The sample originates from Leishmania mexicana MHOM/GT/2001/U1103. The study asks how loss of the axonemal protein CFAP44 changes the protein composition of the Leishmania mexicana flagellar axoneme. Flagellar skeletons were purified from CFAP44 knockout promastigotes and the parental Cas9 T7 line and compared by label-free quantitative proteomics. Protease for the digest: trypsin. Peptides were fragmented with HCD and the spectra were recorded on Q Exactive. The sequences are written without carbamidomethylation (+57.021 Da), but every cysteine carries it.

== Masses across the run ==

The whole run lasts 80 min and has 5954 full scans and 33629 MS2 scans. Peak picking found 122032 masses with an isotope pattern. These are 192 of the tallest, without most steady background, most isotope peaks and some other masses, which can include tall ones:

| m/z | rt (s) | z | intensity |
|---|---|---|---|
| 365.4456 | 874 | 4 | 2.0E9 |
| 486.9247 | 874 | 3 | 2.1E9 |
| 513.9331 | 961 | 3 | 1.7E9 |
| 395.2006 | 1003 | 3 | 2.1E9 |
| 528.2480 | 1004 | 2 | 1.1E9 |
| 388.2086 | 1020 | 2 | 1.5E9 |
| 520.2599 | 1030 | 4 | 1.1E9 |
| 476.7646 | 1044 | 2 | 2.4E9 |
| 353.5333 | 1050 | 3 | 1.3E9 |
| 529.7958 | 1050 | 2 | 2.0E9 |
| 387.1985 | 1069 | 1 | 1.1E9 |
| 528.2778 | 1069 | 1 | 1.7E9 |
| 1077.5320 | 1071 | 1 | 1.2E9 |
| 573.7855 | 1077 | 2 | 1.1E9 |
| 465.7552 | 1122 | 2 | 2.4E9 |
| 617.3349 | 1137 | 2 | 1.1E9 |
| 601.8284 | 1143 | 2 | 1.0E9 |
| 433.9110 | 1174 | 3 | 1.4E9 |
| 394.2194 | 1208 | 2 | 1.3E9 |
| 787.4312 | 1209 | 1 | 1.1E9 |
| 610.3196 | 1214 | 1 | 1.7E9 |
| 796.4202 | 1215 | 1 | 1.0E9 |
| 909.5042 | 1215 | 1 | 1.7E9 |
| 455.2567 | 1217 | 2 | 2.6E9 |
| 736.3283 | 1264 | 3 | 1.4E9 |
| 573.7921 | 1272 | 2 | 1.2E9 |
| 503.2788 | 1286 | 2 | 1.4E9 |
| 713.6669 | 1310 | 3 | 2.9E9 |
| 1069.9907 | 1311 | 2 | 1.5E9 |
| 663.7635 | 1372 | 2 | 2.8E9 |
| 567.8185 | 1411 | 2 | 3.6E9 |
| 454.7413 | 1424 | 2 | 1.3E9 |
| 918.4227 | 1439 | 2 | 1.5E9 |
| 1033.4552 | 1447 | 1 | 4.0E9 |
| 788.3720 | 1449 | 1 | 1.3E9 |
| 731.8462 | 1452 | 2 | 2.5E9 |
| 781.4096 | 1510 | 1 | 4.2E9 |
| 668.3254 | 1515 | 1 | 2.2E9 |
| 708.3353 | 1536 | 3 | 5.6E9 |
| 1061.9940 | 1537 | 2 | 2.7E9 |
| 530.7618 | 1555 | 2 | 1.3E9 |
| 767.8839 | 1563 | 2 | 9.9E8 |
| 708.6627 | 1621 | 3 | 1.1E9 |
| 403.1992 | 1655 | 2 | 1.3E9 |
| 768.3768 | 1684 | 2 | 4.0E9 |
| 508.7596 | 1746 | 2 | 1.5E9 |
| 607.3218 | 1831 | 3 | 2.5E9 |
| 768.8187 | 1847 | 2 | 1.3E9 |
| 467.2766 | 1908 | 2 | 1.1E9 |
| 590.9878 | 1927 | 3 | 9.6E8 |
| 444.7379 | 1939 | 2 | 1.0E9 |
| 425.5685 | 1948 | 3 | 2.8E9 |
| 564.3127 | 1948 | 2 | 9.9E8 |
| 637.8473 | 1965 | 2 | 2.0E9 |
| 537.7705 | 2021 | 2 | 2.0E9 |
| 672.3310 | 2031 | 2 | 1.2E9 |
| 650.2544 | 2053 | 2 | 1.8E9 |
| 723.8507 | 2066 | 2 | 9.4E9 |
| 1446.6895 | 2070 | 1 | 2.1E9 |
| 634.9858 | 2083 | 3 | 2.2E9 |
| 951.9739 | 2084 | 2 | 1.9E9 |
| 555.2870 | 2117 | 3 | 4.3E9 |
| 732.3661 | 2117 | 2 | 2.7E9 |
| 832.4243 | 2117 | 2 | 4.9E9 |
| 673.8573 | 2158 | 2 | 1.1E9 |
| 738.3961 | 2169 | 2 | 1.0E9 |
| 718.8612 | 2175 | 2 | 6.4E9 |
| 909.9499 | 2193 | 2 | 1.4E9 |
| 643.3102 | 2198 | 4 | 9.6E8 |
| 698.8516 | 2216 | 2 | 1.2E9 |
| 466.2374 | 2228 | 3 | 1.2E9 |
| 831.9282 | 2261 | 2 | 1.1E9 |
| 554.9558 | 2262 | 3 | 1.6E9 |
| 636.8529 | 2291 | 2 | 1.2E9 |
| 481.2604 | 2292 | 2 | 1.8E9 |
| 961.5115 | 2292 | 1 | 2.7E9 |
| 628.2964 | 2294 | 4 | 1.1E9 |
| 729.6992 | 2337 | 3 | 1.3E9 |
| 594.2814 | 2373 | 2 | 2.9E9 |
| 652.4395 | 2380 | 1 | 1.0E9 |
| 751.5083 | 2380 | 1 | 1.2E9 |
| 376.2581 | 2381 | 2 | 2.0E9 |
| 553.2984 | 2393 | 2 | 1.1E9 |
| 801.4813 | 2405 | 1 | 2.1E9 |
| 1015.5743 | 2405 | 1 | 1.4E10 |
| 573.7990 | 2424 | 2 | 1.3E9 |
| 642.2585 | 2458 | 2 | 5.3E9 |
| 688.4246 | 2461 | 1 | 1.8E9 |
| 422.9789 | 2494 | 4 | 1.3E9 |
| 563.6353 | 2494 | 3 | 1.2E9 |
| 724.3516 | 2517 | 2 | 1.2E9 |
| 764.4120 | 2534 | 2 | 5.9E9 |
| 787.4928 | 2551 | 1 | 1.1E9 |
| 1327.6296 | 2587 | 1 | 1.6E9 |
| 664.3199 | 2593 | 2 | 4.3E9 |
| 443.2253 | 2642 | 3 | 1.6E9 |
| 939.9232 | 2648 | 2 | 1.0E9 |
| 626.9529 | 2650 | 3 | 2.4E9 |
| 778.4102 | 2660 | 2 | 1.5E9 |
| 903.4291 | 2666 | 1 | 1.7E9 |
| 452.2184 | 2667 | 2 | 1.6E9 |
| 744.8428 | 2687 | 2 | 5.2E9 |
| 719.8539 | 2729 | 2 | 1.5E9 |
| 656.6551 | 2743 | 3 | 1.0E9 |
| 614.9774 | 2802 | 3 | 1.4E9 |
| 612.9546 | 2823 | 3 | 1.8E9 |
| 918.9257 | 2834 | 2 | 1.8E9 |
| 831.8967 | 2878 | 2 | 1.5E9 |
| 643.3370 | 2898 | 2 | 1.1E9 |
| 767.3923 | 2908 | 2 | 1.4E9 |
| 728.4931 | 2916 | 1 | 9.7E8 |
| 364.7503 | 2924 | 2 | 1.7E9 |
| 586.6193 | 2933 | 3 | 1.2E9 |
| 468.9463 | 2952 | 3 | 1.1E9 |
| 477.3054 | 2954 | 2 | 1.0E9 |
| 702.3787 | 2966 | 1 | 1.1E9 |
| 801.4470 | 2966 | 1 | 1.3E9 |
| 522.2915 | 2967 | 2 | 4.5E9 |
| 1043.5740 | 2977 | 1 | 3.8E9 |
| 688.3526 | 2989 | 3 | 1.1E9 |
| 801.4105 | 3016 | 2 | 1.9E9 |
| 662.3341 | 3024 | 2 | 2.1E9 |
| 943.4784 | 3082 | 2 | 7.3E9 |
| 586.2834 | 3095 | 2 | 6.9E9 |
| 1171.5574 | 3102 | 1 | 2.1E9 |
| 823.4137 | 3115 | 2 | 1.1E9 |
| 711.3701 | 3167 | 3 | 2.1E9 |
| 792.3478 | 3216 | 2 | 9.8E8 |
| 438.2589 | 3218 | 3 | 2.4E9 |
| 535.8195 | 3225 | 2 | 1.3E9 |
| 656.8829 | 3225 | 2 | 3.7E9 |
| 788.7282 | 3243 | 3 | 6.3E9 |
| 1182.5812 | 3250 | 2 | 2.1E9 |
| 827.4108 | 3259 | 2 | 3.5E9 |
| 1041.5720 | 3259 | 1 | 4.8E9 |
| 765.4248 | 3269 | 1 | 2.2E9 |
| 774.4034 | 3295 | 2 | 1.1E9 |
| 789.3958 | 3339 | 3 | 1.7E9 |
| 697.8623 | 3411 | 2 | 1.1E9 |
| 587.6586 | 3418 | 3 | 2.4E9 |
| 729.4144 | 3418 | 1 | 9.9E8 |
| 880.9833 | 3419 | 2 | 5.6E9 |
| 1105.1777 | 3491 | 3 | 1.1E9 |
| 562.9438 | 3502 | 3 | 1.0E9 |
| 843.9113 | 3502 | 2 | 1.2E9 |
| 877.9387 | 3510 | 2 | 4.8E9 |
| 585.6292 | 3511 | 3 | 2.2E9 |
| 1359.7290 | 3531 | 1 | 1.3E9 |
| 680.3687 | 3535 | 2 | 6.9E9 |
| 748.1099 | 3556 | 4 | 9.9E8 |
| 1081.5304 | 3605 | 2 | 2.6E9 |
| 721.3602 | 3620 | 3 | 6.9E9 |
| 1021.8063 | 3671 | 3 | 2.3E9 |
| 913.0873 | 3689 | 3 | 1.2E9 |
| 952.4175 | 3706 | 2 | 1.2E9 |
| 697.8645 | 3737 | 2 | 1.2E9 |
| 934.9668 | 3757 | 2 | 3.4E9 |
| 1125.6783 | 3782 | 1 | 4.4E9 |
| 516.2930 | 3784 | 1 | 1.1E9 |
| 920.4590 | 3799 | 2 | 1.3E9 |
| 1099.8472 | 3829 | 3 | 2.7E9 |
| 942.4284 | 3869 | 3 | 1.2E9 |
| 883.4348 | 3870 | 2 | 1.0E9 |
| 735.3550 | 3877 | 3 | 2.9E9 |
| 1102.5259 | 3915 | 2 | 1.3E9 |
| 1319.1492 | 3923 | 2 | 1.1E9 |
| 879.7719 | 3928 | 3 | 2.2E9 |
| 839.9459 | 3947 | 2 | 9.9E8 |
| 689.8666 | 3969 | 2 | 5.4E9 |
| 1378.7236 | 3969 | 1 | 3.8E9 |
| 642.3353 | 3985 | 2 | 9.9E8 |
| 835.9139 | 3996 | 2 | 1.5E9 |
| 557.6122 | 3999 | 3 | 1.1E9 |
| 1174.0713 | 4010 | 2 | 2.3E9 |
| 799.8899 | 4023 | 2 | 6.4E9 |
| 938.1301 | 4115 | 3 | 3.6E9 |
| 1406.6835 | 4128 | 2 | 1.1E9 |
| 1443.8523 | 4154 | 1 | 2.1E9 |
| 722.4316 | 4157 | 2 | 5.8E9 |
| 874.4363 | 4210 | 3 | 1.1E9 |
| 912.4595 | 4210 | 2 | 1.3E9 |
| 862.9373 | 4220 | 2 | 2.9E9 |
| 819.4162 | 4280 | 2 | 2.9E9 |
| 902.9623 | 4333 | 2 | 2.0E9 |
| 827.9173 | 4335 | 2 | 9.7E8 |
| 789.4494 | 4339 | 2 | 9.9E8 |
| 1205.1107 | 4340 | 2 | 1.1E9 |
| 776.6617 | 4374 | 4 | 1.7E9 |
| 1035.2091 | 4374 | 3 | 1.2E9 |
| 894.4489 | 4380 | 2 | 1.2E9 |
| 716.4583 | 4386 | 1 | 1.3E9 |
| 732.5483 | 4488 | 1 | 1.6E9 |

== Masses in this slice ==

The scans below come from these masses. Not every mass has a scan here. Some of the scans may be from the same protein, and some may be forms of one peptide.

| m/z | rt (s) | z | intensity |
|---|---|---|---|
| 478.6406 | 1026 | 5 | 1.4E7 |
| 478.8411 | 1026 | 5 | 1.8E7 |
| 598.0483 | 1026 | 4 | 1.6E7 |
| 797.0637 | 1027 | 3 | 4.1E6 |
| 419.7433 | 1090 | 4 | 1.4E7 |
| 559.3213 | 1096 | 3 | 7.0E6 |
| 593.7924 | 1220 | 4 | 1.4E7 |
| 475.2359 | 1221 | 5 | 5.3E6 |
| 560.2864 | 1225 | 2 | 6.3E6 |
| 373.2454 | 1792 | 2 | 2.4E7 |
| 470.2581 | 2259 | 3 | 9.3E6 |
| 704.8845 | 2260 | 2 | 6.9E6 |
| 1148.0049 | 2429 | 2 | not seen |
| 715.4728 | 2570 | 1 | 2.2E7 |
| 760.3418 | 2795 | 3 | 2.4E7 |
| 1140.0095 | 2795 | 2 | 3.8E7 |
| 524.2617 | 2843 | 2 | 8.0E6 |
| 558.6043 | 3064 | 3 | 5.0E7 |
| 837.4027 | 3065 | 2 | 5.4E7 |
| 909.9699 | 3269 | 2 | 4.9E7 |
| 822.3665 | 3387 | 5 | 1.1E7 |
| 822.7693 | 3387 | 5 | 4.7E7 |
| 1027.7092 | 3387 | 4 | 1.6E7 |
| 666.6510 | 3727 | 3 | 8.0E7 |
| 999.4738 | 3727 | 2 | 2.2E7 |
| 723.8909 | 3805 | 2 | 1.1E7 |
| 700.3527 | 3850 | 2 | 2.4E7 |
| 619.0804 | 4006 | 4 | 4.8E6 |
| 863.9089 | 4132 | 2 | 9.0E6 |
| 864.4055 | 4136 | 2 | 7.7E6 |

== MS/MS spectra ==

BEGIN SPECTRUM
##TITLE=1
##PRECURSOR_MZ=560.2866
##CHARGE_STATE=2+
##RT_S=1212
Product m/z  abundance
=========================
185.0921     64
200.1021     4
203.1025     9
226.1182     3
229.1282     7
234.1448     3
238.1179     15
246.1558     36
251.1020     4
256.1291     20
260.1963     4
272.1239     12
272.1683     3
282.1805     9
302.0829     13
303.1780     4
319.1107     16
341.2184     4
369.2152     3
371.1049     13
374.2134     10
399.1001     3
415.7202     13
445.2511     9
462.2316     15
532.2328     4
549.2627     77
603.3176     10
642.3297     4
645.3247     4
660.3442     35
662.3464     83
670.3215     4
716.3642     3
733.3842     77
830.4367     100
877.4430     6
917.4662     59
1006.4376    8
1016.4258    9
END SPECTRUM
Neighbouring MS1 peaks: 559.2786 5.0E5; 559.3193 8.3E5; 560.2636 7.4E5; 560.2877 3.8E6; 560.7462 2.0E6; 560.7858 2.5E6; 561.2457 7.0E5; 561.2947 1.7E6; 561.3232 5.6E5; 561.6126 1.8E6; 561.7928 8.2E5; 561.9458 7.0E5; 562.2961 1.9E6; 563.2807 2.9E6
Assignments: 246.1558 -> y2, 462.2316 -> y4, 549.2627 -> y5, 662.3464 -> y6, 733.3842 -> y7, 830.4367 -> y8, 415.7202 -> y8++, 917.4662 -> y9, 203.1025 -> b2, 229.1282 -> y2-NH3, 532.2328 -> y5-NH3, 645.3247 -> y6-NH3, 185.0921 -> b2-H2O, 272.1239 -> b3-H2O, 238.1179 -> internal SPA-H2O, 256.1291 -> internal SPA, 282.1805 -> internal PAL, 369.2152 -> internal SPAL
Best candidate: TTSPALSSEAR
ID confidence: confident, 99%
Competing matches: n/a

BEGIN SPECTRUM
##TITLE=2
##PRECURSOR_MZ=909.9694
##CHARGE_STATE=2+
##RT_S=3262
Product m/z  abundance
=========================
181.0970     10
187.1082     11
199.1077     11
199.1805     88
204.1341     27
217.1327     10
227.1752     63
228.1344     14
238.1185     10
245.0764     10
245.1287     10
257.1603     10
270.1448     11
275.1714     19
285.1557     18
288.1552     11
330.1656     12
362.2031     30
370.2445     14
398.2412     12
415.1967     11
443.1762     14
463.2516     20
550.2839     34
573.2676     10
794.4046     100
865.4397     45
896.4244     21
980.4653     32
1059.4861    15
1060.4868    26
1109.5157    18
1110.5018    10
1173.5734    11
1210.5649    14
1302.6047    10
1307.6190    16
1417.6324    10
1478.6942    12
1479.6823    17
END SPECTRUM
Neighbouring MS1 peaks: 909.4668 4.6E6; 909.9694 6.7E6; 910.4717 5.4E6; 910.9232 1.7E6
Assignments: 204.1341 -> y2, 275.1714 -> y3, 362.2031 -> y4, 463.2516 -> y5, 550.2839 -> y6, 794.4046 -> y8, 865.4397 -> y9, 980.4653 -> y10, 1109.5157 -> y11, 1210.5649 -> y12, 1307.6190 -> y13, 227.1752 -> b2, 187.1082 -> y2-NH3, 257.1603 -> y3-H2O, 199.1805 -> a2, 181.0970 -> internal PT-H2O, 199.1077 -> internal PT, 217.1327 -> internal PF-CO, 228.1344 -> internal LGG, 245.0764 -> internal ED, 245.1287 -> internal PF, 285.1557 -> internal LGGG, 443.1762 -> internal PTED
Best candidate: LLLGGGPTEDAPFSTSAGK selected as M+1
ID confidence: confident, 99%
Competing matches: n/a

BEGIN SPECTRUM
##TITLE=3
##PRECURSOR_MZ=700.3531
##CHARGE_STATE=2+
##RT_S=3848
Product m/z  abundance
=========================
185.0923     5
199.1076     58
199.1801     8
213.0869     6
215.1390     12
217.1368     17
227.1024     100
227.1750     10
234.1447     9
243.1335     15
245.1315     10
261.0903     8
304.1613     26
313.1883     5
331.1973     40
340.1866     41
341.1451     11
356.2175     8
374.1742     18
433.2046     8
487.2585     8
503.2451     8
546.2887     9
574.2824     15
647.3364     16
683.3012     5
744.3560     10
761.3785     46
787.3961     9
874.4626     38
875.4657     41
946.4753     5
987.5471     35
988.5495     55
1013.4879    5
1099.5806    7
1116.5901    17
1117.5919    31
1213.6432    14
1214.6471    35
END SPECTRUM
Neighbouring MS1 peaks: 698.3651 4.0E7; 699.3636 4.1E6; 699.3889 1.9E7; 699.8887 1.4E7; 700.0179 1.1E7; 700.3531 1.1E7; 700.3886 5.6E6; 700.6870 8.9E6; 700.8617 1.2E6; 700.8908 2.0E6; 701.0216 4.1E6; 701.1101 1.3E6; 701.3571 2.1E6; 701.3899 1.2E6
Assignments: -
Best candidate: not identified
A peptide near this m/z would explain some peaks: LMELLLEENPENVAGDPSK, 3+, precursor 700.02. Ions: 234.1447 -> y2, 245.1315 -> b2, 331.1973 -> y3, 374.1742 -> b3, 487.2585 -> b4, 503.2451 -> y5, 574.2824 -> y6, 787.3961 -> y8, 1013.4879 -> y10

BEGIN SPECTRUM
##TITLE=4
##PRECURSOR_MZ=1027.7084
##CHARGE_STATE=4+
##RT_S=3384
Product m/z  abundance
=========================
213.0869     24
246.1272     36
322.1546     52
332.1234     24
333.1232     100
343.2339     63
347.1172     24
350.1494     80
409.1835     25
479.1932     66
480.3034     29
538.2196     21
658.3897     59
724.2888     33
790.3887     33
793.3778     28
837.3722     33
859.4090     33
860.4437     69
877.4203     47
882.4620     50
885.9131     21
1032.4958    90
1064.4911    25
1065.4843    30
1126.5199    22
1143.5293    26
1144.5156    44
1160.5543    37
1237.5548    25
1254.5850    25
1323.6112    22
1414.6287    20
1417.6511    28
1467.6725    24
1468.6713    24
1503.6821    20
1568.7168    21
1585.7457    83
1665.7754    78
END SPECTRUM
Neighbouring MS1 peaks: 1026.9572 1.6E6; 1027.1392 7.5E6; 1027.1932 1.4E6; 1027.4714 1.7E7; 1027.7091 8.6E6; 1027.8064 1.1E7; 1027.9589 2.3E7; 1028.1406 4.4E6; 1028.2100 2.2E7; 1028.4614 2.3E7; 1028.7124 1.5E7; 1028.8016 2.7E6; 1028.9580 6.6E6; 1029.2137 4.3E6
Assignments: 343.2339 -> y3, 882.4620 -> y7, 1126.5199 -> y9, 1254.5850 -> y10, 1417.6511 -> y11, 1585.7457 -> y13, 793.3778 -> y13++, 885.9131 -> y15++, 1064.4911 -> y18++, 1144.5156 -> y19++, 1237.5548 -> y20++, 790.3887 -> b6, 877.4203 -> b7, 1503.6821 -> b15, 1568.7168 -> y13-NH3, 859.4090 -> b7-H2O, 1414.6287 -> b14-H2O
Best candidate: LQHTYFSPDGGSAAAMWCIEDANPAYQEDMRDHPVK
ID confidence: probable, 90%
Competing matches: n/a

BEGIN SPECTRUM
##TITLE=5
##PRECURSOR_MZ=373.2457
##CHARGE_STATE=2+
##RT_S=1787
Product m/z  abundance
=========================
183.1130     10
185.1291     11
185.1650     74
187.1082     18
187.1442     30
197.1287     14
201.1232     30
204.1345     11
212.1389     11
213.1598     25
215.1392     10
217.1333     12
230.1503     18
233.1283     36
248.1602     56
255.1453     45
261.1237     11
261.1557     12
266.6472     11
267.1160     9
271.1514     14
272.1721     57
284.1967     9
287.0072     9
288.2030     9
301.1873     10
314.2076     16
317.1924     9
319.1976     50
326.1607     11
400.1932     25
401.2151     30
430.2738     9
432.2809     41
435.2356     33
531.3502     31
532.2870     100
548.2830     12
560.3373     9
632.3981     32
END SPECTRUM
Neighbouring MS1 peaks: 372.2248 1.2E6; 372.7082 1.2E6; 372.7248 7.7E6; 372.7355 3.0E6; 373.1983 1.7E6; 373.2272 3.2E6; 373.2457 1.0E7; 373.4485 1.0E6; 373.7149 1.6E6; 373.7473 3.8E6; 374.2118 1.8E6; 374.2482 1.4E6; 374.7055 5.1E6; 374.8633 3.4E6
Assignments: 248.1602 -> y2, 319.1976 -> y3, 432.2809 -> y4, 531.3502 -> y5, 632.3981 -> y6, 215.1392 -> b2, 314.2076 -> b3, 230.1503 -> y2-H2O, 301.1873 -> y3-H2O, 197.1287 -> b2-H2O, 187.1442 -> a2, 284.1967 -> internal VLA
Best candidate: LTVLATK
ID confidence: confident, 99%
Competing matches: n/a

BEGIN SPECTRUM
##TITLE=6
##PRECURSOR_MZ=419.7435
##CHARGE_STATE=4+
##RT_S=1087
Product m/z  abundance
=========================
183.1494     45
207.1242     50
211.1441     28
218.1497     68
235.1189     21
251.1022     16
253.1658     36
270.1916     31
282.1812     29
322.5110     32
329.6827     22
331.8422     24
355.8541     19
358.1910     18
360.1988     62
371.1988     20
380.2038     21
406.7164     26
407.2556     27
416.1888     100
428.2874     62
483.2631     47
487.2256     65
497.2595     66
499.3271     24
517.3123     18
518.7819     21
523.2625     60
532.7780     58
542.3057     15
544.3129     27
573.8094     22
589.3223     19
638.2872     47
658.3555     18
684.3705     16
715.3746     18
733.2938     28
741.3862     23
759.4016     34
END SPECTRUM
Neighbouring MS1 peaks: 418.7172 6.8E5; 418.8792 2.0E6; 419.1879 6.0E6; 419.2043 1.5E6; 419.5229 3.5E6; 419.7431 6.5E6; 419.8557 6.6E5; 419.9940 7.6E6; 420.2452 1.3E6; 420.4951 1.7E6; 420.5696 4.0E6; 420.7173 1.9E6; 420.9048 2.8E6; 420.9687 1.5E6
Assignments: 218.1497 -> y2, 428.2874 -> y4, 499.3271 -> y5, 270.1916 -> b2, 407.2556 -> b3, 544.3129 -> b4, 658.3555 -> b5, 329.6827 -> b5++, 759.4016 -> b6, 380.2038 -> b6++, 497.2595 -> b8++, 331.8422 -> b8+++, 532.7780 -> b9++, 589.3223 -> b10++, 253.1658 -> b2-NH3, 741.3862 -> b6-H2O, 371.1988 -> b6-H2O++, 183.1494 -> internal PI-CO, 207.1242 -> internal PH-CO, 211.1441 -> internal PI, 235.1189 -> internal PH, 282.1812 -> internal IAP
Best candidate: IRHHNTPHAIAPIAK
ID confidence: confident, 99%
Competing matches: n/a

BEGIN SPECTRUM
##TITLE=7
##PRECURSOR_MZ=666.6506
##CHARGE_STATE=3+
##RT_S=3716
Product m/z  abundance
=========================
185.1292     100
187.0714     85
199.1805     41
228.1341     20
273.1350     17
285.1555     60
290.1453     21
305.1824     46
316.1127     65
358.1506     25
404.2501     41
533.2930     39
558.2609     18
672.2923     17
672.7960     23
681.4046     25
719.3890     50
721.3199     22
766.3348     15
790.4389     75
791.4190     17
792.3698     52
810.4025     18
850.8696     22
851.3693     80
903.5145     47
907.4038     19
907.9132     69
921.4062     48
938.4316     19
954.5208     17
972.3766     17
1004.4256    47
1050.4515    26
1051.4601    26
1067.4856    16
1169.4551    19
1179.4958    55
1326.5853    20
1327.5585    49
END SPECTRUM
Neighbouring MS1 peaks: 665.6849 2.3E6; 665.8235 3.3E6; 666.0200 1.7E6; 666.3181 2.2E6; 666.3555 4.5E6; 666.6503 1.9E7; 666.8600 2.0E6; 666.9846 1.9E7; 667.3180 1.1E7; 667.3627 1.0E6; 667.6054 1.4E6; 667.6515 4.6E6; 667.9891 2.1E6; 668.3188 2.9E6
Assignments: 290.1453 -> y2, 938.4316 -> y7, 1067.4856 -> y8, 672.2923 -> y10++, 850.8696 -> y13++, 907.4038 -> y14++, 185.1292 -> b2, 558.2609 -> y4-NH3, 721.3199 -> y5-NH3, 792.3698 -> y6-NH3, 921.4062 -> y7-NH3, 1050.4515 -> y8-NH3, 1179.4958 -> y9-NH3, 1326.5853 -> y10-NH3, 285.1555 -> internal LGN, 358.1506 -> internal GNW, 672.7960 -> y10++ M+1, 1051.4601 -> y8-NH3 M+1
Best candidate: ALLGNWFEEEAYERDR
ID confidence: probable, 90%
Competing matches: n/a

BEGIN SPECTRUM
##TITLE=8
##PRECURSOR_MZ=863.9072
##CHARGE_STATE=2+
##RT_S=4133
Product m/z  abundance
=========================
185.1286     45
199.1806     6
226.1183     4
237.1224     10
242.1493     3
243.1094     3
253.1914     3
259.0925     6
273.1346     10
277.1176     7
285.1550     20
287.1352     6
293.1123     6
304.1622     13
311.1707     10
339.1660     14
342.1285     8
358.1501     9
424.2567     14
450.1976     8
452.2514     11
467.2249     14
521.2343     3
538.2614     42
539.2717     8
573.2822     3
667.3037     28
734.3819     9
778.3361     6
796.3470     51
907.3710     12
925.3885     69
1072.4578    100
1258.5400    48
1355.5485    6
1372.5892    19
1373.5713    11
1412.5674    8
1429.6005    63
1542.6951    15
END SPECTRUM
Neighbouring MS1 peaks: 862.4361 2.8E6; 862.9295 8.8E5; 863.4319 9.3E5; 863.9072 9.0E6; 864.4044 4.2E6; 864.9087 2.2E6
Relative to scan 7, the neutral mass is about 271.13 Da lighter. Recurring here: scan 7's b2. Shifted by that mass: scan 7's y7 to 667.3037 (y5 here), y8 to 796.3470 (y6 here).
Assignments: 304.1622 -> y2, 467.2249 -> y3, 538.2614 -> y4, 667.3037 -> y5, 796.3470 -> y6, 925.3885 -> y7, 1072.4578 -> y8, 1258.5400 -> y9, 1372.5892 -> y10, 1429.6005 -> y11, 1542.6951 -> y12, 185.1286 -> b2, 287.1352 -> y2-NH3, 450.1976 -> y3-NH3, 521.2343 -> y4-NH3, 778.3361 -> y6-H2O, 907.3710 -> y7-H2O, 1355.5485 -> y10-NH3, 1412.5674 -> y11-NH3, 452.2514 -> b5-NH3, 259.0925 -> internal EE, 277.1176 -> internal FE, 285.1550 -> internal LGN, 293.1123 -> internal YE, 358.1501 -> internal GNW
Best candidate: ALLGNWFEEEAYER
ID confidence: confident, 99%
Competing matches: n/a

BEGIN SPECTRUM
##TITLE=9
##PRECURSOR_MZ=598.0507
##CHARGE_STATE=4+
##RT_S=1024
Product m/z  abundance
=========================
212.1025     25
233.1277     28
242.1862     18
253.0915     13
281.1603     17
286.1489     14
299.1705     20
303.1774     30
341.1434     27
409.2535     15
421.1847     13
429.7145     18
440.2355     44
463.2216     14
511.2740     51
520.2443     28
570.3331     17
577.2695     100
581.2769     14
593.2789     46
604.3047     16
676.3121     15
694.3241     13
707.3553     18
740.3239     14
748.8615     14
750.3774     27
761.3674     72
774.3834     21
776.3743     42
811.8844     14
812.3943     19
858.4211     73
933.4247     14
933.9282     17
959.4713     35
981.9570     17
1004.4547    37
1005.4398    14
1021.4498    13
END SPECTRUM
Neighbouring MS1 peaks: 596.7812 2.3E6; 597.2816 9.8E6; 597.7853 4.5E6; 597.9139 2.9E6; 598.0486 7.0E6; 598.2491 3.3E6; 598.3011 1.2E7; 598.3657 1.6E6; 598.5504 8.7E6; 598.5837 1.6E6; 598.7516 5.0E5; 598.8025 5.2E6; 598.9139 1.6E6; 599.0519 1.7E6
Assignments: 303.1774 -> y2, 440.2355 -> y3, 511.2740 -> y4, 761.3674 -> y6, 858.4211 -> y7, 429.7145 -> y7++, 959.4713 -> y8, 776.3743 -> y13++, 811.8844 -> y14++, 933.4247 -> y16++, 981.9570 -> y17++, 299.1705 -> b3, 286.1489 -> y2-NH3, 581.2769 -> y5-NH3, 281.1603 -> b3-H2O, 409.2535 -> b4-H2O, 750.3774 -> b7-NH3, 212.1025 -> internal PN, 242.1862 -> internal LK, 253.0915 -> internal HD, 341.1434 -> internal PNE, 593.2789 -> internal PSRHD, 694.3241 -> internal PSRHDT, 933.9282 -> y16++ M+1
Best candidate: QGLKPNEAPSRHDTPYSAHQR
ID confidence: confident, 99%
Competing matches: n/a

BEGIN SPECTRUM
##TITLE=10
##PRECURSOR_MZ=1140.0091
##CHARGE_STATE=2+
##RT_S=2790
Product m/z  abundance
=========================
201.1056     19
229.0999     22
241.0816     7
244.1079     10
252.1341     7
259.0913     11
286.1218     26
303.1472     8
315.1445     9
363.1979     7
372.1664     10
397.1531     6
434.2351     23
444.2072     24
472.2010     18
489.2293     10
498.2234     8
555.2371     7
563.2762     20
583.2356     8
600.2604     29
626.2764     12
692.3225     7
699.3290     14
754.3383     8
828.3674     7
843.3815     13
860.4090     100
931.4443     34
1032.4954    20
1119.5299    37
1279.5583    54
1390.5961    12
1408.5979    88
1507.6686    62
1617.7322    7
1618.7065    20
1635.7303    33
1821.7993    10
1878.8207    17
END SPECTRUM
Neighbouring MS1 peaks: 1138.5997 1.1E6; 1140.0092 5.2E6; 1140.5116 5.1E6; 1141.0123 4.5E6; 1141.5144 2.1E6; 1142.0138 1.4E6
Assignments: 363.1979 -> y3, 434.2351 -> y4, 563.2762 -> y5, 692.3225 -> y6, 860.4090 -> y8, 931.4443 -> y9, 1032.4954 -> y10, 1119.5299 -> y11, 1279.5583 -> y12, 1408.5979 -> y13, 1507.6686 -> y14, 754.3383 -> y14++, 1635.7303 -> y15, 1821.7993 -> y16, 1878.8207 -> y17, 843.3815 -> y8-NH3, 1390.5961 -> y13-H2O, 1618.7065 -> y15-NH3, 252.1341 -> b3-H2O, 626.2764 -> b6-H2O, 201.1056 -> internal PM-CO, 229.0999 -> internal PM, 241.0816 -> internal EE-H2O, 244.1079 -> internal GW, 259.0913 -> internal EE, 286.1218 -> internal PMG, 315.1445 -> internal WQ, 372.1664 -> internal GWQ, 472.2010 -> internal PMGW, 600.2604 -> internal PMGWQ, 699.3290 -> internal PMGWQV
Best candidate: ATPMGWQVECSTAPAEEATSR
ID confidence: confident, 99%
Competing matches: n/a

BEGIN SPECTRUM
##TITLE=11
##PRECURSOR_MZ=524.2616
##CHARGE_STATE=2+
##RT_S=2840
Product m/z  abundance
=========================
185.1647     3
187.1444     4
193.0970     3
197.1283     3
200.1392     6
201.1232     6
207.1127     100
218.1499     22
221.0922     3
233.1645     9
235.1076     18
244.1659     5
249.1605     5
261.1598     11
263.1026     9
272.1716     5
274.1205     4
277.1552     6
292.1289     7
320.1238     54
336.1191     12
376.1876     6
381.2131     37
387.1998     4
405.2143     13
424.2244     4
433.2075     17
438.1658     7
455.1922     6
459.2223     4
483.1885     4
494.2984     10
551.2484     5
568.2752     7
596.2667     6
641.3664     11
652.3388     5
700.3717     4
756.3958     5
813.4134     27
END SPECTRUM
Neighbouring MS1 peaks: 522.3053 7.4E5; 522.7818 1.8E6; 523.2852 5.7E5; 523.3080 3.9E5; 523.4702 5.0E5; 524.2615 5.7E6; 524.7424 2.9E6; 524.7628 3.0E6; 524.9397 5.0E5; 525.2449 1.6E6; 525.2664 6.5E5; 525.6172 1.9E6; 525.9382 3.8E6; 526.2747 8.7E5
Assignments: 218.1499 -> y2, 381.2131 -> y3, 494.2984 -> y4, 641.3664 -> y5, 756.3958 -> y6, 813.4134 -> y7, 235.1076 -> b2, 292.1289 -> b3, 200.1392 -> y2-H2O, 201.1232 -> y2-NH3, 274.1205 -> b3-H2O, 207.1127 -> a2, 193.0970 -> internal YG-CO, 221.0922 -> internal YG, 233.1645 -> internal FL-CO, 249.1605 -> internal LY-CO, 261.1598 -> internal FL, 263.1026 -> internal DF, 277.1552 -> internal LY, 320.1238 -> internal GDF, 336.1191 -> internal YGD, 376.1876 -> internal DFL, 424.2244 -> internal FLY, 433.2075 -> internal GDFL, 483.1885 -> internal YGDF
Best candidate: AYGDFLYAK
ID confidence: confident, 99%
Competing matches: n/a

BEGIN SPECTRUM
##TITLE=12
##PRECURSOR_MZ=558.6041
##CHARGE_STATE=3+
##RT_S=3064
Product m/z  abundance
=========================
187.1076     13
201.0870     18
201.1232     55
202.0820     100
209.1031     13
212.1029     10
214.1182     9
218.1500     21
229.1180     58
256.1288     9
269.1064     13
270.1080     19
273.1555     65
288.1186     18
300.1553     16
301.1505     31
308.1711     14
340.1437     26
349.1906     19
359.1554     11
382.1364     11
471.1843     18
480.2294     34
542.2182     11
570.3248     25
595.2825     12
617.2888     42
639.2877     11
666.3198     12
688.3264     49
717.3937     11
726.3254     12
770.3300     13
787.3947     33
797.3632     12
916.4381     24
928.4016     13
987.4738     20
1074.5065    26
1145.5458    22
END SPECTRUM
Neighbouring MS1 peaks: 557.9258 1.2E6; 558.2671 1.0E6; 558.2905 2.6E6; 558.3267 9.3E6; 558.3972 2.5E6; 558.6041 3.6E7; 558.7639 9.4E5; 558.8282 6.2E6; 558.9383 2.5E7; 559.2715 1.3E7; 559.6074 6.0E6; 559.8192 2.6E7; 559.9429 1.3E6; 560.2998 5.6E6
Assignments: 218.1500 -> y2, 349.1906 -> y3, 480.2294 -> y4, 617.2888 -> y5, 688.3264 -> y6, 787.3947 -> y7, 916.4381 -> y8, 987.4738 -> y9, 1074.5065 -> y10, 1145.5458 -> y11, 202.0820 -> b3, 301.1505 -> b4, 201.1232 -> y2-NH3, 273.1555 -> a4, 201.0870 -> internal EA, 209.1031 -> internal AH, 214.1182 -> internal GGV, 229.1180 -> internal VE, 269.1064 -> internal HM, 270.1080 -> internal EAS-H2O, 288.1186 -> internal EAS, 300.1553 -> internal VEA, 308.1711 -> internal VAH, 340.1437 -> internal AHM, 359.1554 -> internal EASA, 471.1843 -> internal AHMM
Best candidate: SGGVVEASAEVAHMMAK
ID confidence: confident, 99%
Competing matches: n/a

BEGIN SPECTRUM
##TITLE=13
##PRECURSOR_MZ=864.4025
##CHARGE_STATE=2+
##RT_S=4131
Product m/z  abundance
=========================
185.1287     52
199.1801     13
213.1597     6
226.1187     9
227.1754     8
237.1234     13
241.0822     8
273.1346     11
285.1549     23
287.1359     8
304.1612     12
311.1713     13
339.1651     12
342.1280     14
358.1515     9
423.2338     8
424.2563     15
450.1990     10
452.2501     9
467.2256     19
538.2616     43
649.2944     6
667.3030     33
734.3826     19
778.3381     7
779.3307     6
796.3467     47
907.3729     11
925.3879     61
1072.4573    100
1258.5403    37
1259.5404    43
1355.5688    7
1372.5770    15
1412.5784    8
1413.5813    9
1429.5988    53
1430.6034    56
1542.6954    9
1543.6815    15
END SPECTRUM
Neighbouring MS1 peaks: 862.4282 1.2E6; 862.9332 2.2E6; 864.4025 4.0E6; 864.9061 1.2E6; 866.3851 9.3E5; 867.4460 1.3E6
Assignments: 304.1612 -> y2, 467.2256 -> y3, 538.2616 -> y4, 667.3030 -> y5, 796.3467 -> y6, 925.3879 -> y7, 1072.4573 -> y8, 1258.5403 -> y9, 1372.5770 -> y10, 1429.5988 -> y11, 1542.6954 -> y12, 185.1287 -> b2, 287.1359 -> y2-NH3, 450.1990 -> y3-NH3, 649.2944 -> y5-H2O, 778.3381 -> y6-H2O, 907.3729 -> y7-H2O, 1412.5784 -> y11-NH3, 452.2501 -> b5-NH3, 199.1801 -> internal LL-CO, 227.1754 -> internal LL, 285.1549 -> internal LGN, 358.1515 -> internal GNW, 1259.5404 -> y9 M+1, 1413.5813 -> y11-NH3 M+1, 1430.6034 -> y11 M+1
Best candidate: ALLGNWFEEEAYER selected as M+1
ID confidence: probable, 85%
Competing matches: n/a

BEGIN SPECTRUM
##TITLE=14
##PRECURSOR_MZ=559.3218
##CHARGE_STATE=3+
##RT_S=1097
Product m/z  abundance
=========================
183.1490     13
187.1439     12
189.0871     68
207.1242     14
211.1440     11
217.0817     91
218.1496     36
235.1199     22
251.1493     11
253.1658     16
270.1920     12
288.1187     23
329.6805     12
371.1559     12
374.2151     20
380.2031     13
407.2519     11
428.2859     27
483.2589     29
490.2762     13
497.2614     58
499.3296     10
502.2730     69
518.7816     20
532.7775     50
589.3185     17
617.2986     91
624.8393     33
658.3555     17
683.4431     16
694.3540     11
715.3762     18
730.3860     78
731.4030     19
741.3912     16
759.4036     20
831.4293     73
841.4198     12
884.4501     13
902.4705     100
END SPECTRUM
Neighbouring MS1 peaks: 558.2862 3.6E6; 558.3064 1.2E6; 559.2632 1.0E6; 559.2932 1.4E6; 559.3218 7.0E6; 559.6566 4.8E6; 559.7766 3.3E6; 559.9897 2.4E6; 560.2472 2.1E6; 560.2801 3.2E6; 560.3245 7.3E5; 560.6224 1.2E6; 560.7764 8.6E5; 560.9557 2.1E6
The same neutral mass as scan 6, in a different charge state and at about the same time. Recurring here: scan 6's b6, b6++, b8++, b9++, b10++, y2, y4 and y5.
Assignments: 218.1496 -> y2, 428.2859 -> y4, 499.3296 -> y5, 683.4431 -> y7, 270.1920 -> b2, 407.2519 -> b3, 658.3555 -> b5, 329.6805 -> b5++, 759.4036 -> b6, 380.2031 -> b6++, 497.2614 -> b8++, 532.7775 -> b9++, 589.3185 -> b10++, 624.8393 -> b11++, 253.1658 -> b2-NH3, 741.3912 -> b6-H2O, 731.4030 -> a6, 490.2762 -> internal PHAIA
Best candidate: IRHHNTPHAIAPIAK
ID confidence: confident, 99%
Competing matches: n/a
Probably mixed in: SEATLDQAQR, 2+, precursor 559.78. Ions: 217.0817 -> b2, 288.1187 -> b3, 374.2151 -> y3, 502.2730 -> y4, 617.2986 -> y5, 730.3860 -> y6, 831.4293 -> y7, 902.4705 -> y8

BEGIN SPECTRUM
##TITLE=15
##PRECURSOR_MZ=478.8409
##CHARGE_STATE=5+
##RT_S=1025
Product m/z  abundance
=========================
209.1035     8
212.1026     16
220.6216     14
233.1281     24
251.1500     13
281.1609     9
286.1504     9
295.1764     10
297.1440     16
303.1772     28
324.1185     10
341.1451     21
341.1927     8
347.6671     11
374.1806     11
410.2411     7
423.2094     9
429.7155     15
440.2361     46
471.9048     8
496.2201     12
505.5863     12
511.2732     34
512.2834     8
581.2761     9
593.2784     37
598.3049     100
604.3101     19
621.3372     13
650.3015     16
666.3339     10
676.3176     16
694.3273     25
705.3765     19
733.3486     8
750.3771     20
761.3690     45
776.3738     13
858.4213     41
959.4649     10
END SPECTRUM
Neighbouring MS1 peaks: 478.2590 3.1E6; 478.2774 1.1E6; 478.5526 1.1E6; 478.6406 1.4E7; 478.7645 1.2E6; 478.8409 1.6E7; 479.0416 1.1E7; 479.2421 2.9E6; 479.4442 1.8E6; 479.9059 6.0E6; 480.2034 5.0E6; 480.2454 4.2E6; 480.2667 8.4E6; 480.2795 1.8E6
Assignments: 303.1772 -> y2, 440.2361 -> y3, 220.6216 -> y3++, 511.2732 -> y4, 598.3049 -> y5, 761.3690 -> y6, 858.4213 -> y7, 429.7155 -> y7++, 959.4649 -> y8, 776.3738 -> y13++, 286.1504 -> y2-NH3, 423.2094 -> y3-NH3, 581.2761 -> y5-NH3, 281.1609 -> b3-H2O, 410.2411 -> b4-NH3, 621.3372 -> b6-NH3, 750.3771 -> b7-NH3, 209.1035 -> internal AH, 212.1026 -> internal PN, 341.1451 -> internal PNE, 341.1927 -> internal PSR, 593.2784 -> internal PSRHD, 694.3273 -> internal PSRHDT
Best candidate: QGLKPNEAPSRHDTPYSAHQR selected as M+1
ID confidence: likely, 80%
Competing matches: QGLKPN(+0.98)EAPSRHDTPYSAHQR, unlikely, 5%
The extra dalton could be deamidation or an isotope peak.

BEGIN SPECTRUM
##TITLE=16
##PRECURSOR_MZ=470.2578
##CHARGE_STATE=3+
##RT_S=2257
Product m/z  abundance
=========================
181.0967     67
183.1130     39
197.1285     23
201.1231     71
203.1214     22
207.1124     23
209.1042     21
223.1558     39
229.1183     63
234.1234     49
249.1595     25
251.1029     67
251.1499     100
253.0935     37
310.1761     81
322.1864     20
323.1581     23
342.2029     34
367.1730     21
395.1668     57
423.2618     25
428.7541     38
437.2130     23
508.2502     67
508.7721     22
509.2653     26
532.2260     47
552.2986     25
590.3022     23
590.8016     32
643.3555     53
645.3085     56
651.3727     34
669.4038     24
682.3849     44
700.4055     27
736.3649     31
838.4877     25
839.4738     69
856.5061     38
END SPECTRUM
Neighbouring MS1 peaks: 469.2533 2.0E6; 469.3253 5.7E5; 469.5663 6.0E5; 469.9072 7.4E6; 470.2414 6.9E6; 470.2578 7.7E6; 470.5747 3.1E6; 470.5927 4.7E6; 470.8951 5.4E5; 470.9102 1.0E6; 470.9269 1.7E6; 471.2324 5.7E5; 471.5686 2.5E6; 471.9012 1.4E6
Assignments: 310.1761 -> y2, 423.2618 -> y3, 552.2986 -> y4, 651.3727 -> y5, 508.7721 -> y8++, 251.1499 -> b2, 322.1864 -> b3, 508.2502 -> b5, 645.3085 -> b6, 323.1581 -> b6++, 223.1558 -> a2, 342.2029 -> internal LVE, 395.1668 -> internal HAAD, 437.2130 -> internal ADHL
Best candidate: LHAADHLVELYK
ID confidence: confident, 99%
Competing matches: n/a

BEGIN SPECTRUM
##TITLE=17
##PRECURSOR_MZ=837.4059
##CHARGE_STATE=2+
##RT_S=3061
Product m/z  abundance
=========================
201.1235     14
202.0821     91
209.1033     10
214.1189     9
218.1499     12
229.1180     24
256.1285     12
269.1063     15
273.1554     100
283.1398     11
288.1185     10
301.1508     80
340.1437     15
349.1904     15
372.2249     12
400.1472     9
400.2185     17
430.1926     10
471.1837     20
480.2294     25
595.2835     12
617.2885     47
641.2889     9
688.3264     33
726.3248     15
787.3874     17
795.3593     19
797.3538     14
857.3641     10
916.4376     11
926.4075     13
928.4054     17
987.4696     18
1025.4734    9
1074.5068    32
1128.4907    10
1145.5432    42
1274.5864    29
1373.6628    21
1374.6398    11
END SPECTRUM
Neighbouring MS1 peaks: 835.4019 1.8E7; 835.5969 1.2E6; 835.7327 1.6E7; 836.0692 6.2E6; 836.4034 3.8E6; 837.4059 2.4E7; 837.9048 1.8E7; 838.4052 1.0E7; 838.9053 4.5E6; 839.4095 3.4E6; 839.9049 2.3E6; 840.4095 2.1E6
Same neutral mass as scan 12, at another charge and at about the same time. Shared peaks include scan 12's y4, y5, y6, y7, y8, y9, y10 and y11.
Assignments: 218.1499 -> y2, 349.1904 -> y3, 480.2294 -> y4, 617.2885 -> y5, 688.3264 -> y6, 787.3874 -> y7, 916.4376 -> y8, 987.4696 -> y9, 1074.5068 -> y10, 1145.5432 -> y11, 1274.5864 -> y12, 1373.6628 -> y13, 202.0821 -> b3, 301.1508 -> b4, 400.2185 -> b5, 201.1235 -> y2-NH3, 283.1398 -> b4-H2O, 273.1554 -> a4, 372.2249 -> a5, 209.1033 -> internal AH, 214.1189 -> internal GGV, 229.1180 -> internal VE, 269.1063 -> internal HM, 288.1185 -> internal EAS, 340.1437 -> internal AHM, 400.1472 -> internal HMM, 471.1837 -> internal AHMM
Best candidate: SGGVVEASAEVAHMMAK
ID confidence: confident, 99%
Competing matches: n/a

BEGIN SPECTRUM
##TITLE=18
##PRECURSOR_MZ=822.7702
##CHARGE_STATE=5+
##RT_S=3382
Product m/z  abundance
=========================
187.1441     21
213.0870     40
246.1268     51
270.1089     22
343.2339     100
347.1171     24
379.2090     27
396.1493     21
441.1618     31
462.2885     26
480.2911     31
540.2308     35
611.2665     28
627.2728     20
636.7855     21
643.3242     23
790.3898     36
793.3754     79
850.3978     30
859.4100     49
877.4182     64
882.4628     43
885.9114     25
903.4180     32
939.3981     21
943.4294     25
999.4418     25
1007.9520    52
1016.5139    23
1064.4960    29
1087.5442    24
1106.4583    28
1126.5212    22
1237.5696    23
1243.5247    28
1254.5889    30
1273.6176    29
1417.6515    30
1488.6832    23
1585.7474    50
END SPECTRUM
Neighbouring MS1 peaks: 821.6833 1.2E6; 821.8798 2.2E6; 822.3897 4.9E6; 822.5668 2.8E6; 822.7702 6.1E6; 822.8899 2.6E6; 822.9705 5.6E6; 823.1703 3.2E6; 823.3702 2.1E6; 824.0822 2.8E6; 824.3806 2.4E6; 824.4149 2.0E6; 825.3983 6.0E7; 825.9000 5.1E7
Assignments: 343.2339 -> y3, 480.2911 -> y4, 882.4628 -> y7, 1126.5212 -> y9, 1254.5889 -> y10, 1417.6515 -> y11, 1488.6832 -> y12, 1585.7474 -> y13, 793.3754 -> y13++, 850.3978 -> y14++, 885.9114 -> y15++, 943.4294 -> y16++, 1007.9520 -> y17++, 1064.4960 -> y18++, 379.2090 -> b3, 643.3242 -> b5, 790.3898 -> b6, 877.4182 -> b7, 999.4418 -> y17-NH3++, 859.4100 -> b7-H2O, 636.7855 -> b12-H2O++, 213.0870 -> internal PD, 270.1089 -> internal PDG, 347.1171 -> internal WC
Best candidate: LQHTYFSPDGGSAAAMWCIEDANPAYQEDMRDHPVK selected as M+2
ID confidence: confident, 99%
Competing matches: n/a

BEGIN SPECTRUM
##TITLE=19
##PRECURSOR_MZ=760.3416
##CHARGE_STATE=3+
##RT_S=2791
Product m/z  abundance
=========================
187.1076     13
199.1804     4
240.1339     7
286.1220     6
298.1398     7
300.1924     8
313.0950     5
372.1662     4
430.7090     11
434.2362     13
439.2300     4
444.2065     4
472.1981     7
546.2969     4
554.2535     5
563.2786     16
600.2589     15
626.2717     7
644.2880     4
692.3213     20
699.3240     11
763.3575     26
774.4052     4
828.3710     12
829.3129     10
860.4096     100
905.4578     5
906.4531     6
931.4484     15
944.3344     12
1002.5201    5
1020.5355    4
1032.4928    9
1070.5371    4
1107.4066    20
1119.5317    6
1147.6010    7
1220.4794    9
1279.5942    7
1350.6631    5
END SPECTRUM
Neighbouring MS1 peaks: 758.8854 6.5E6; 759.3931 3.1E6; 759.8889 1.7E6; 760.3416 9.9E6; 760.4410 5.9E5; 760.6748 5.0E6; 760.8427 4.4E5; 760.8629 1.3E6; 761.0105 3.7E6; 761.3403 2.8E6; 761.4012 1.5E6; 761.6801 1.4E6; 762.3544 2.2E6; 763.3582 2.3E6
The same neutral mass as scan 10, at another charge and at about the same time. The peaks in common include scan 10's y4, y5, y6, y8, y9, y10 and y11.
Assignments: 434.2362 -> y4, 563.2786 -> y5, 692.3213 -> y6, 763.3575 -> y7, 860.4096 -> y8, 430.7090 -> y8++, 931.4484 -> y9, 1032.4928 -> y10, 1119.5317 -> y11, 644.2880 -> b6, 626.2717 -> b6-H2O, 240.1339 -> internal APA, 286.1220 -> internal PMG, 298.1398 -> internal PAE, 372.1662 -> internal GWQ, 472.1981 -> internal PMGW, 600.2589 -> internal PMGWQ, 699.3240 -> internal PMGWQV
Best candidate: ATPMGWQVECSTAPAEEATSR
ID confidence: probable, 90%
Competing matches: n/a

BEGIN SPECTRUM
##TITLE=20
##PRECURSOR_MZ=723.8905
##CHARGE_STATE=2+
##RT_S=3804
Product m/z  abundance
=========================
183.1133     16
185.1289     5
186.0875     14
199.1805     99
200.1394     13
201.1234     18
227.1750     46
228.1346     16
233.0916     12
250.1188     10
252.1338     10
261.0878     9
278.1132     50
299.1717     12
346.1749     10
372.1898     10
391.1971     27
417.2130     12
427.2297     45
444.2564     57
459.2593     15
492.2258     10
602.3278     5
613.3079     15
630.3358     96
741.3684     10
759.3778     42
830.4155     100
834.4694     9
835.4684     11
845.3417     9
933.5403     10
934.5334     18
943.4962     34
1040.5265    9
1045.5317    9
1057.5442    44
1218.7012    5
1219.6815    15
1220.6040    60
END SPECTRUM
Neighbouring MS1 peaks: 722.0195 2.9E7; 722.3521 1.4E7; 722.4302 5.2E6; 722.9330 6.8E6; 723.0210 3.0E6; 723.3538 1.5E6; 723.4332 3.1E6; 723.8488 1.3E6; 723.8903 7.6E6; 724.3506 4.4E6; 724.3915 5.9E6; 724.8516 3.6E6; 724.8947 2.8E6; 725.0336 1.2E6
Assignments: 444.2564 -> y4, 630.3358 -> y5, 759.3778 -> y6, 830.4155 -> y7, 943.4962 -> y8, 1057.5442 -> y9, 1220.6040 -> y10, 227.1750 -> b2, 427.2297 -> y4-NH3, 613.3079 -> y5-NH3, 741.3684 -> y6-H2O, 199.1805 -> a2, 185.1289 -> internal LA, 200.1394 -> internal NL-CO, 228.1346 -> internal NL, 250.1188 -> internal YN-CO, 278.1132 -> internal YN, 299.1717 -> internal NLA, 391.1971 -> internal IYN
Best candidate: LIYNLAEWPTAR
ID confidence: confident, 99%
Competing matches: n/a

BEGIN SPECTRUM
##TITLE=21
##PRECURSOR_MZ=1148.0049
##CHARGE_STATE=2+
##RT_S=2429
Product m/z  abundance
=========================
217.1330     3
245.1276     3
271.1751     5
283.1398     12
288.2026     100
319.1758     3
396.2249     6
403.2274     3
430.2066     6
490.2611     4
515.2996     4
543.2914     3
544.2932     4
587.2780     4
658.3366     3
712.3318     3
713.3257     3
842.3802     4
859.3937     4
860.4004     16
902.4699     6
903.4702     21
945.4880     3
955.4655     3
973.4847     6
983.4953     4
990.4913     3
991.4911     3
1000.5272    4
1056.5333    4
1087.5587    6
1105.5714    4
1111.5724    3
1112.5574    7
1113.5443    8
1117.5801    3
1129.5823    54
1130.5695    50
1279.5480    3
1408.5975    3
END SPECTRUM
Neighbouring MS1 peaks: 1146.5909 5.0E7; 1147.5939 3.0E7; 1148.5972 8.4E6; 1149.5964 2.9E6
Relative to scan 10, the neutral mass is about 15.99 Da heavier. Recurring here: scan 10's y8, y12 and y13.
Assignments: 860.4004 -> y8, 1279.5480 -> y12, 1408.5975 -> y13, 245.1276 -> y2-NH3
Best candidate: ATPM(+15.99)GWQVECSTAPAEEATSR
ID confidence: possible, 60%
Competing matches: n/a

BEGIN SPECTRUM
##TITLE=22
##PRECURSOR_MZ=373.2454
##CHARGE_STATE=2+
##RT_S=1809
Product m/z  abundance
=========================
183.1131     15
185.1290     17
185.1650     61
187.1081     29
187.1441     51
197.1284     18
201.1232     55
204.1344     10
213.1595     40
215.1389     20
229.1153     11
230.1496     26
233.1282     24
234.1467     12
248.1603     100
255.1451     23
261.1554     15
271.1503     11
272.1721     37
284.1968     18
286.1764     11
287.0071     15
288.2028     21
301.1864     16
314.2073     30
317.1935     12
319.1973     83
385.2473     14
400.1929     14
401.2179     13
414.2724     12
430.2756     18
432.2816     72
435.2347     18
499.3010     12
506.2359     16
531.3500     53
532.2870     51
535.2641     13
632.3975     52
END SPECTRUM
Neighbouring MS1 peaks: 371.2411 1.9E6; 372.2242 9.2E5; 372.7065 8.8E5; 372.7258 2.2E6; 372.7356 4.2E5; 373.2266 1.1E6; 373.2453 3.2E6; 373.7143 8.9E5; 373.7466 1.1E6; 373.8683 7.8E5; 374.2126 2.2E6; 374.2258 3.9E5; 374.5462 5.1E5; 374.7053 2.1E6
Same precursor as scan 5 and at about the same time. Shared peaks include scan 5's b2, b3, y2, y3, y4, y5 and y6.
Assignments: 248.1603 -> y2, 319.1973 -> y3, 432.2816 -> y4, 531.3500 -> y5, 632.3975 -> y6, 215.1389 -> b2, 314.2073 -> b3, 230.1496 -> y2-H2O, 301.1864 -> y3-H2O, 414.2724 -> y4-H2O, 197.1284 -> b2-H2O, 187.1441 -> a2, 183.1131 -> internal TV-H2O, 185.1290 -> internal LA, 185.1650 -> internal VL-CO, 201.1232 -> internal TV, 213.1595 -> internal VL, 284.1968 -> internal VLA, 286.1764 -> internal LAT, 385.2473 -> internal TVLA
Best candidate: LTVLATK
ID confidence: confident, 99%
Competing matches: n/a

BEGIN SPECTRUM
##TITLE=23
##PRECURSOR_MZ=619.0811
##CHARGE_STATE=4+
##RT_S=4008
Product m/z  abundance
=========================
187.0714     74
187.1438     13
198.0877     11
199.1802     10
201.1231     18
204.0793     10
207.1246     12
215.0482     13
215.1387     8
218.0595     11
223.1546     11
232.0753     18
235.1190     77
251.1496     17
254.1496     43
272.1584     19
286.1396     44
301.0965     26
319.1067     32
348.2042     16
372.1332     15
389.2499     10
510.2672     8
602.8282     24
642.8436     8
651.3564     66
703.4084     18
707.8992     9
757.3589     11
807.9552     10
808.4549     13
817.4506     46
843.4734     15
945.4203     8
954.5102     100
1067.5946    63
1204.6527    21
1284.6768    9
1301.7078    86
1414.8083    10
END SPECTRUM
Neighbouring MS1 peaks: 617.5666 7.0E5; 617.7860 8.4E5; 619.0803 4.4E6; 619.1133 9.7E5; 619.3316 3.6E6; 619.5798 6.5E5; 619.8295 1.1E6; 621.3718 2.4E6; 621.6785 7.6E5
Assignments: 389.2499 -> y3, 703.4084 -> y6, 817.4506 -> y7, 954.5102 -> y8, 1067.5946 -> y9, 1204.6527 -> y10, 602.8282 -> y10++, 1301.7078 -> y11, 651.3564 -> y11++, 707.8992 -> y12++, 807.9552 -> y14++, 843.4734 -> y15++, 187.0714 -> b2, 286.1396 -> b3, 1284.6768 -> y11-NH3, 642.8436 -> y11-NH3++, 187.1438 -> internal TL-CO, 201.1231 -> internal SL, 204.0793 -> internal AC-CO, 207.1246 -> internal PH-CO, 215.1387 -> internal TL, 218.0595 -> internal CG, 223.1546 -> internal HL-CO, 232.0753 -> internal AC, 235.1190 -> internal PH, 251.1496 -> internal HL, 254.1496 -> internal GTL-H2O, 272.1584 -> internal GTL, 301.0965 -> internal CGT-H2O, 319.1067 -> internal CGT, 348.2042 -> internal LPH, 808.4549 -> y14++ M+1
Best candidate: DAVACGTLASLLPHLHNSNLTLR
ID confidence: confident, 99%
Competing matches: n/a

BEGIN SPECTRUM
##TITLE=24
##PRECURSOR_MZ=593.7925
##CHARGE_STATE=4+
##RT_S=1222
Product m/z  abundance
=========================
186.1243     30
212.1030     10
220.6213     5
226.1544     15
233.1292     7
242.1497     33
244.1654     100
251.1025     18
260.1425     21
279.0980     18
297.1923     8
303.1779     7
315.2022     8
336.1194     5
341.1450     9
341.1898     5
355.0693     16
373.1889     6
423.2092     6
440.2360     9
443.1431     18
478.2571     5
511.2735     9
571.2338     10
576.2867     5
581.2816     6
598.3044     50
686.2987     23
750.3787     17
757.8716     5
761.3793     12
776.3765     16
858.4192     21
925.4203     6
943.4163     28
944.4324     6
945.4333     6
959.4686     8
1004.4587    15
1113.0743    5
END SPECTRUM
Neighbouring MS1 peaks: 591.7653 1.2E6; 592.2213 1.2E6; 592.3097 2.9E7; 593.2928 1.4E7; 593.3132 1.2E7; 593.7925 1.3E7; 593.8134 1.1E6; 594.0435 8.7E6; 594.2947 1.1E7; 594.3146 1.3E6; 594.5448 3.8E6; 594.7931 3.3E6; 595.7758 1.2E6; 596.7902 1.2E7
Against scan 9, this peptide measures about 17.03 Da lighter. Recurring here: scan 9's y2, y3, y4, y7, y8 and y13++.
Assignments: 303.1779 -> y2, 440.2360 -> y3, 220.6213 -> y3++, 511.2735 -> y4, 598.3044 -> y5, 858.4192 -> y7, 959.4686 -> y8, 776.3765 -> y13++, 750.3787 -> b7, 757.8716 -> b14++, 423.2092 -> y3-NH3, 581.2816 -> y5-NH3, 341.1450 -> internal PNE
Best candidate: (-17.03)-QGLKPNEAPSRHDTPYSAHQR
ID confidence: probable, 90%
Competing matches: n/a

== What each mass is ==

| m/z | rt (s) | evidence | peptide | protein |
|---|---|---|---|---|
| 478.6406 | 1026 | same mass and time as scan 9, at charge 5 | QGLKPNEAPSRHDTPYSAHQR | Uncharacterized protein (E9ANR8) |
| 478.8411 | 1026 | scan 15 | QGLKPNEAPSRHDTPYSAHQR selected as M+1 (uncertain) | Uncharacterized protein (E9ANR8) |
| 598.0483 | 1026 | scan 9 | QGLKPNEAPSRHDTPYSAHQR | Uncharacterized protein (E9ANR8) |
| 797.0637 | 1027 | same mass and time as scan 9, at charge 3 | QGLKPNEAPSRHDTPYSAHQR | Uncharacterized protein (E9ANR8) |
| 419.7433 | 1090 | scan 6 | IRHHNTPHAIAPIAK | Calpain-like cysteine peptidase (E9B2Y1) |
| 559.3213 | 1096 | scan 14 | IRHHNTPHAIAPIAK | Calpain-like cysteine peptidase (E9B2Y1) |
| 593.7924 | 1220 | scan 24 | (-17.03)-QGLKPNEAPSRHDTPYSAHQR | Uncharacterized protein (E9ANR8) |
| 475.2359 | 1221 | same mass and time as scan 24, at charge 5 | (-17.03)-QGLKPNEAPSRHDTPYSAHQR | Uncharacterized protein (E9ANR8) |
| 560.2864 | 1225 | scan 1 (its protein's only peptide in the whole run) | TTSPALSSEAR | Hydrolase, alpha/beta fold family (E9AZX7) (rests on one peptide) |
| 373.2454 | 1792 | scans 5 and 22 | LTVLATK | Calpain-like cysteine peptidase (E9B2Y1) |
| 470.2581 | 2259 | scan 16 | LHAADHLVELYK | Uncharacterized protein (E9ANR8) |
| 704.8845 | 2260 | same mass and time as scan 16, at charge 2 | LHAADHLVELYK | Uncharacterized protein (E9ANR8) |
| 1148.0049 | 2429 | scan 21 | ATPM(+15.99)GWQVECSTAPAEEATSR (uncertain) | Calpain-like cysteine peptidase (E9B2Y1), if the peptide is right |
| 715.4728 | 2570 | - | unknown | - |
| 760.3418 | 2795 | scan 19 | ATPMGWQVECSTAPAEEATSR | Calpain-like cysteine peptidase (E9B2Y1) |
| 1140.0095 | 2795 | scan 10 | ATPMGWQVECSTAPAEEATSR | Calpain-like cysteine peptidase (E9B2Y1) |
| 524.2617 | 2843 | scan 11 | AYGDFLYAK | Uncharacterized protein (E9ANR8) |
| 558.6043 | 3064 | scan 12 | SGGVVEASAEVAHMMAK | Calpain-like cysteine peptidase (E9B2Y1) |
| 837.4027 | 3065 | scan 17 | SGGVVEASAEVAHMMAK | Calpain-like cysteine peptidase (E9B2Y1) |
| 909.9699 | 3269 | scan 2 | LLLGGGPTEDAPFSTSAGK selected as M+1 | Uncharacterized protein (E9ANR8) |
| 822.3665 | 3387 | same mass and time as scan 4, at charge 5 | LQHTYFSPDGGSAAAMWCIEDANPAYQEDMRDHPVK | Calpain-like cysteine peptidase (E9B2Y1) |
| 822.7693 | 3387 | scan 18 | LQHTYFSPDGGSAAAMWCIEDANPAYQEDMRDHPVK selected as M+2 | Calpain-like cysteine peptidase (E9B2Y1) |
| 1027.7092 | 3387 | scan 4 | LQHTYFSPDGGSAAAMWCIEDANPAYQEDMRDHPVK | Calpain-like cysteine peptidase (E9B2Y1) |
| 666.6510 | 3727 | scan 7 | ALLGNWFEEEAYERDR | Calpain-like cysteine peptidase (E9B2Y1) |
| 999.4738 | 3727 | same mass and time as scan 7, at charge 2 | ALLGNWFEEEAYERDR | Calpain-like cysteine peptidase (E9B2Y1) |
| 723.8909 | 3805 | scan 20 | LIYNLAEWPTAR | Uncharacterized protein (E9ANR8) |
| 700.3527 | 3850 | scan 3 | unknown | - |
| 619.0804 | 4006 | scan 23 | DAVACGTLASLLPHLHNSNLTLR | Uncharacterized protein (E9ANR8) |
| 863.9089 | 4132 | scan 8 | ALLGNWFEEEAYER | Calpain-like cysteine peptidase (E9B2Y1) |
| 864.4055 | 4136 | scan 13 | ALLGNWFEEEAYER selected as M+1 | Calpain-like cysteine peptidase (E9B2Y1) |

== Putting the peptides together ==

- Scans 2, 9, 11, 15, 16, 20, 23 and 24: 6 peptides of Uncharacterized protein (LMXM_11_1310, E9ANR8). These scans cover residues 9-29, 51-59, 73-84, 134-152, 280-302 and 350-361 of its 402 residues.
- Scans 4, 5, 6, 7, 8, 10, 12, 13, 14, 17, 18, 19 and 22: 7 peptides of Calpain-like cysteine peptidase (LMXM_31_2010, E9B2Y1). These scans cover residues 5-20, 28-59, 89-109, 173-208 and 246-252 of its 295 residues. Scan 21 may belong here too.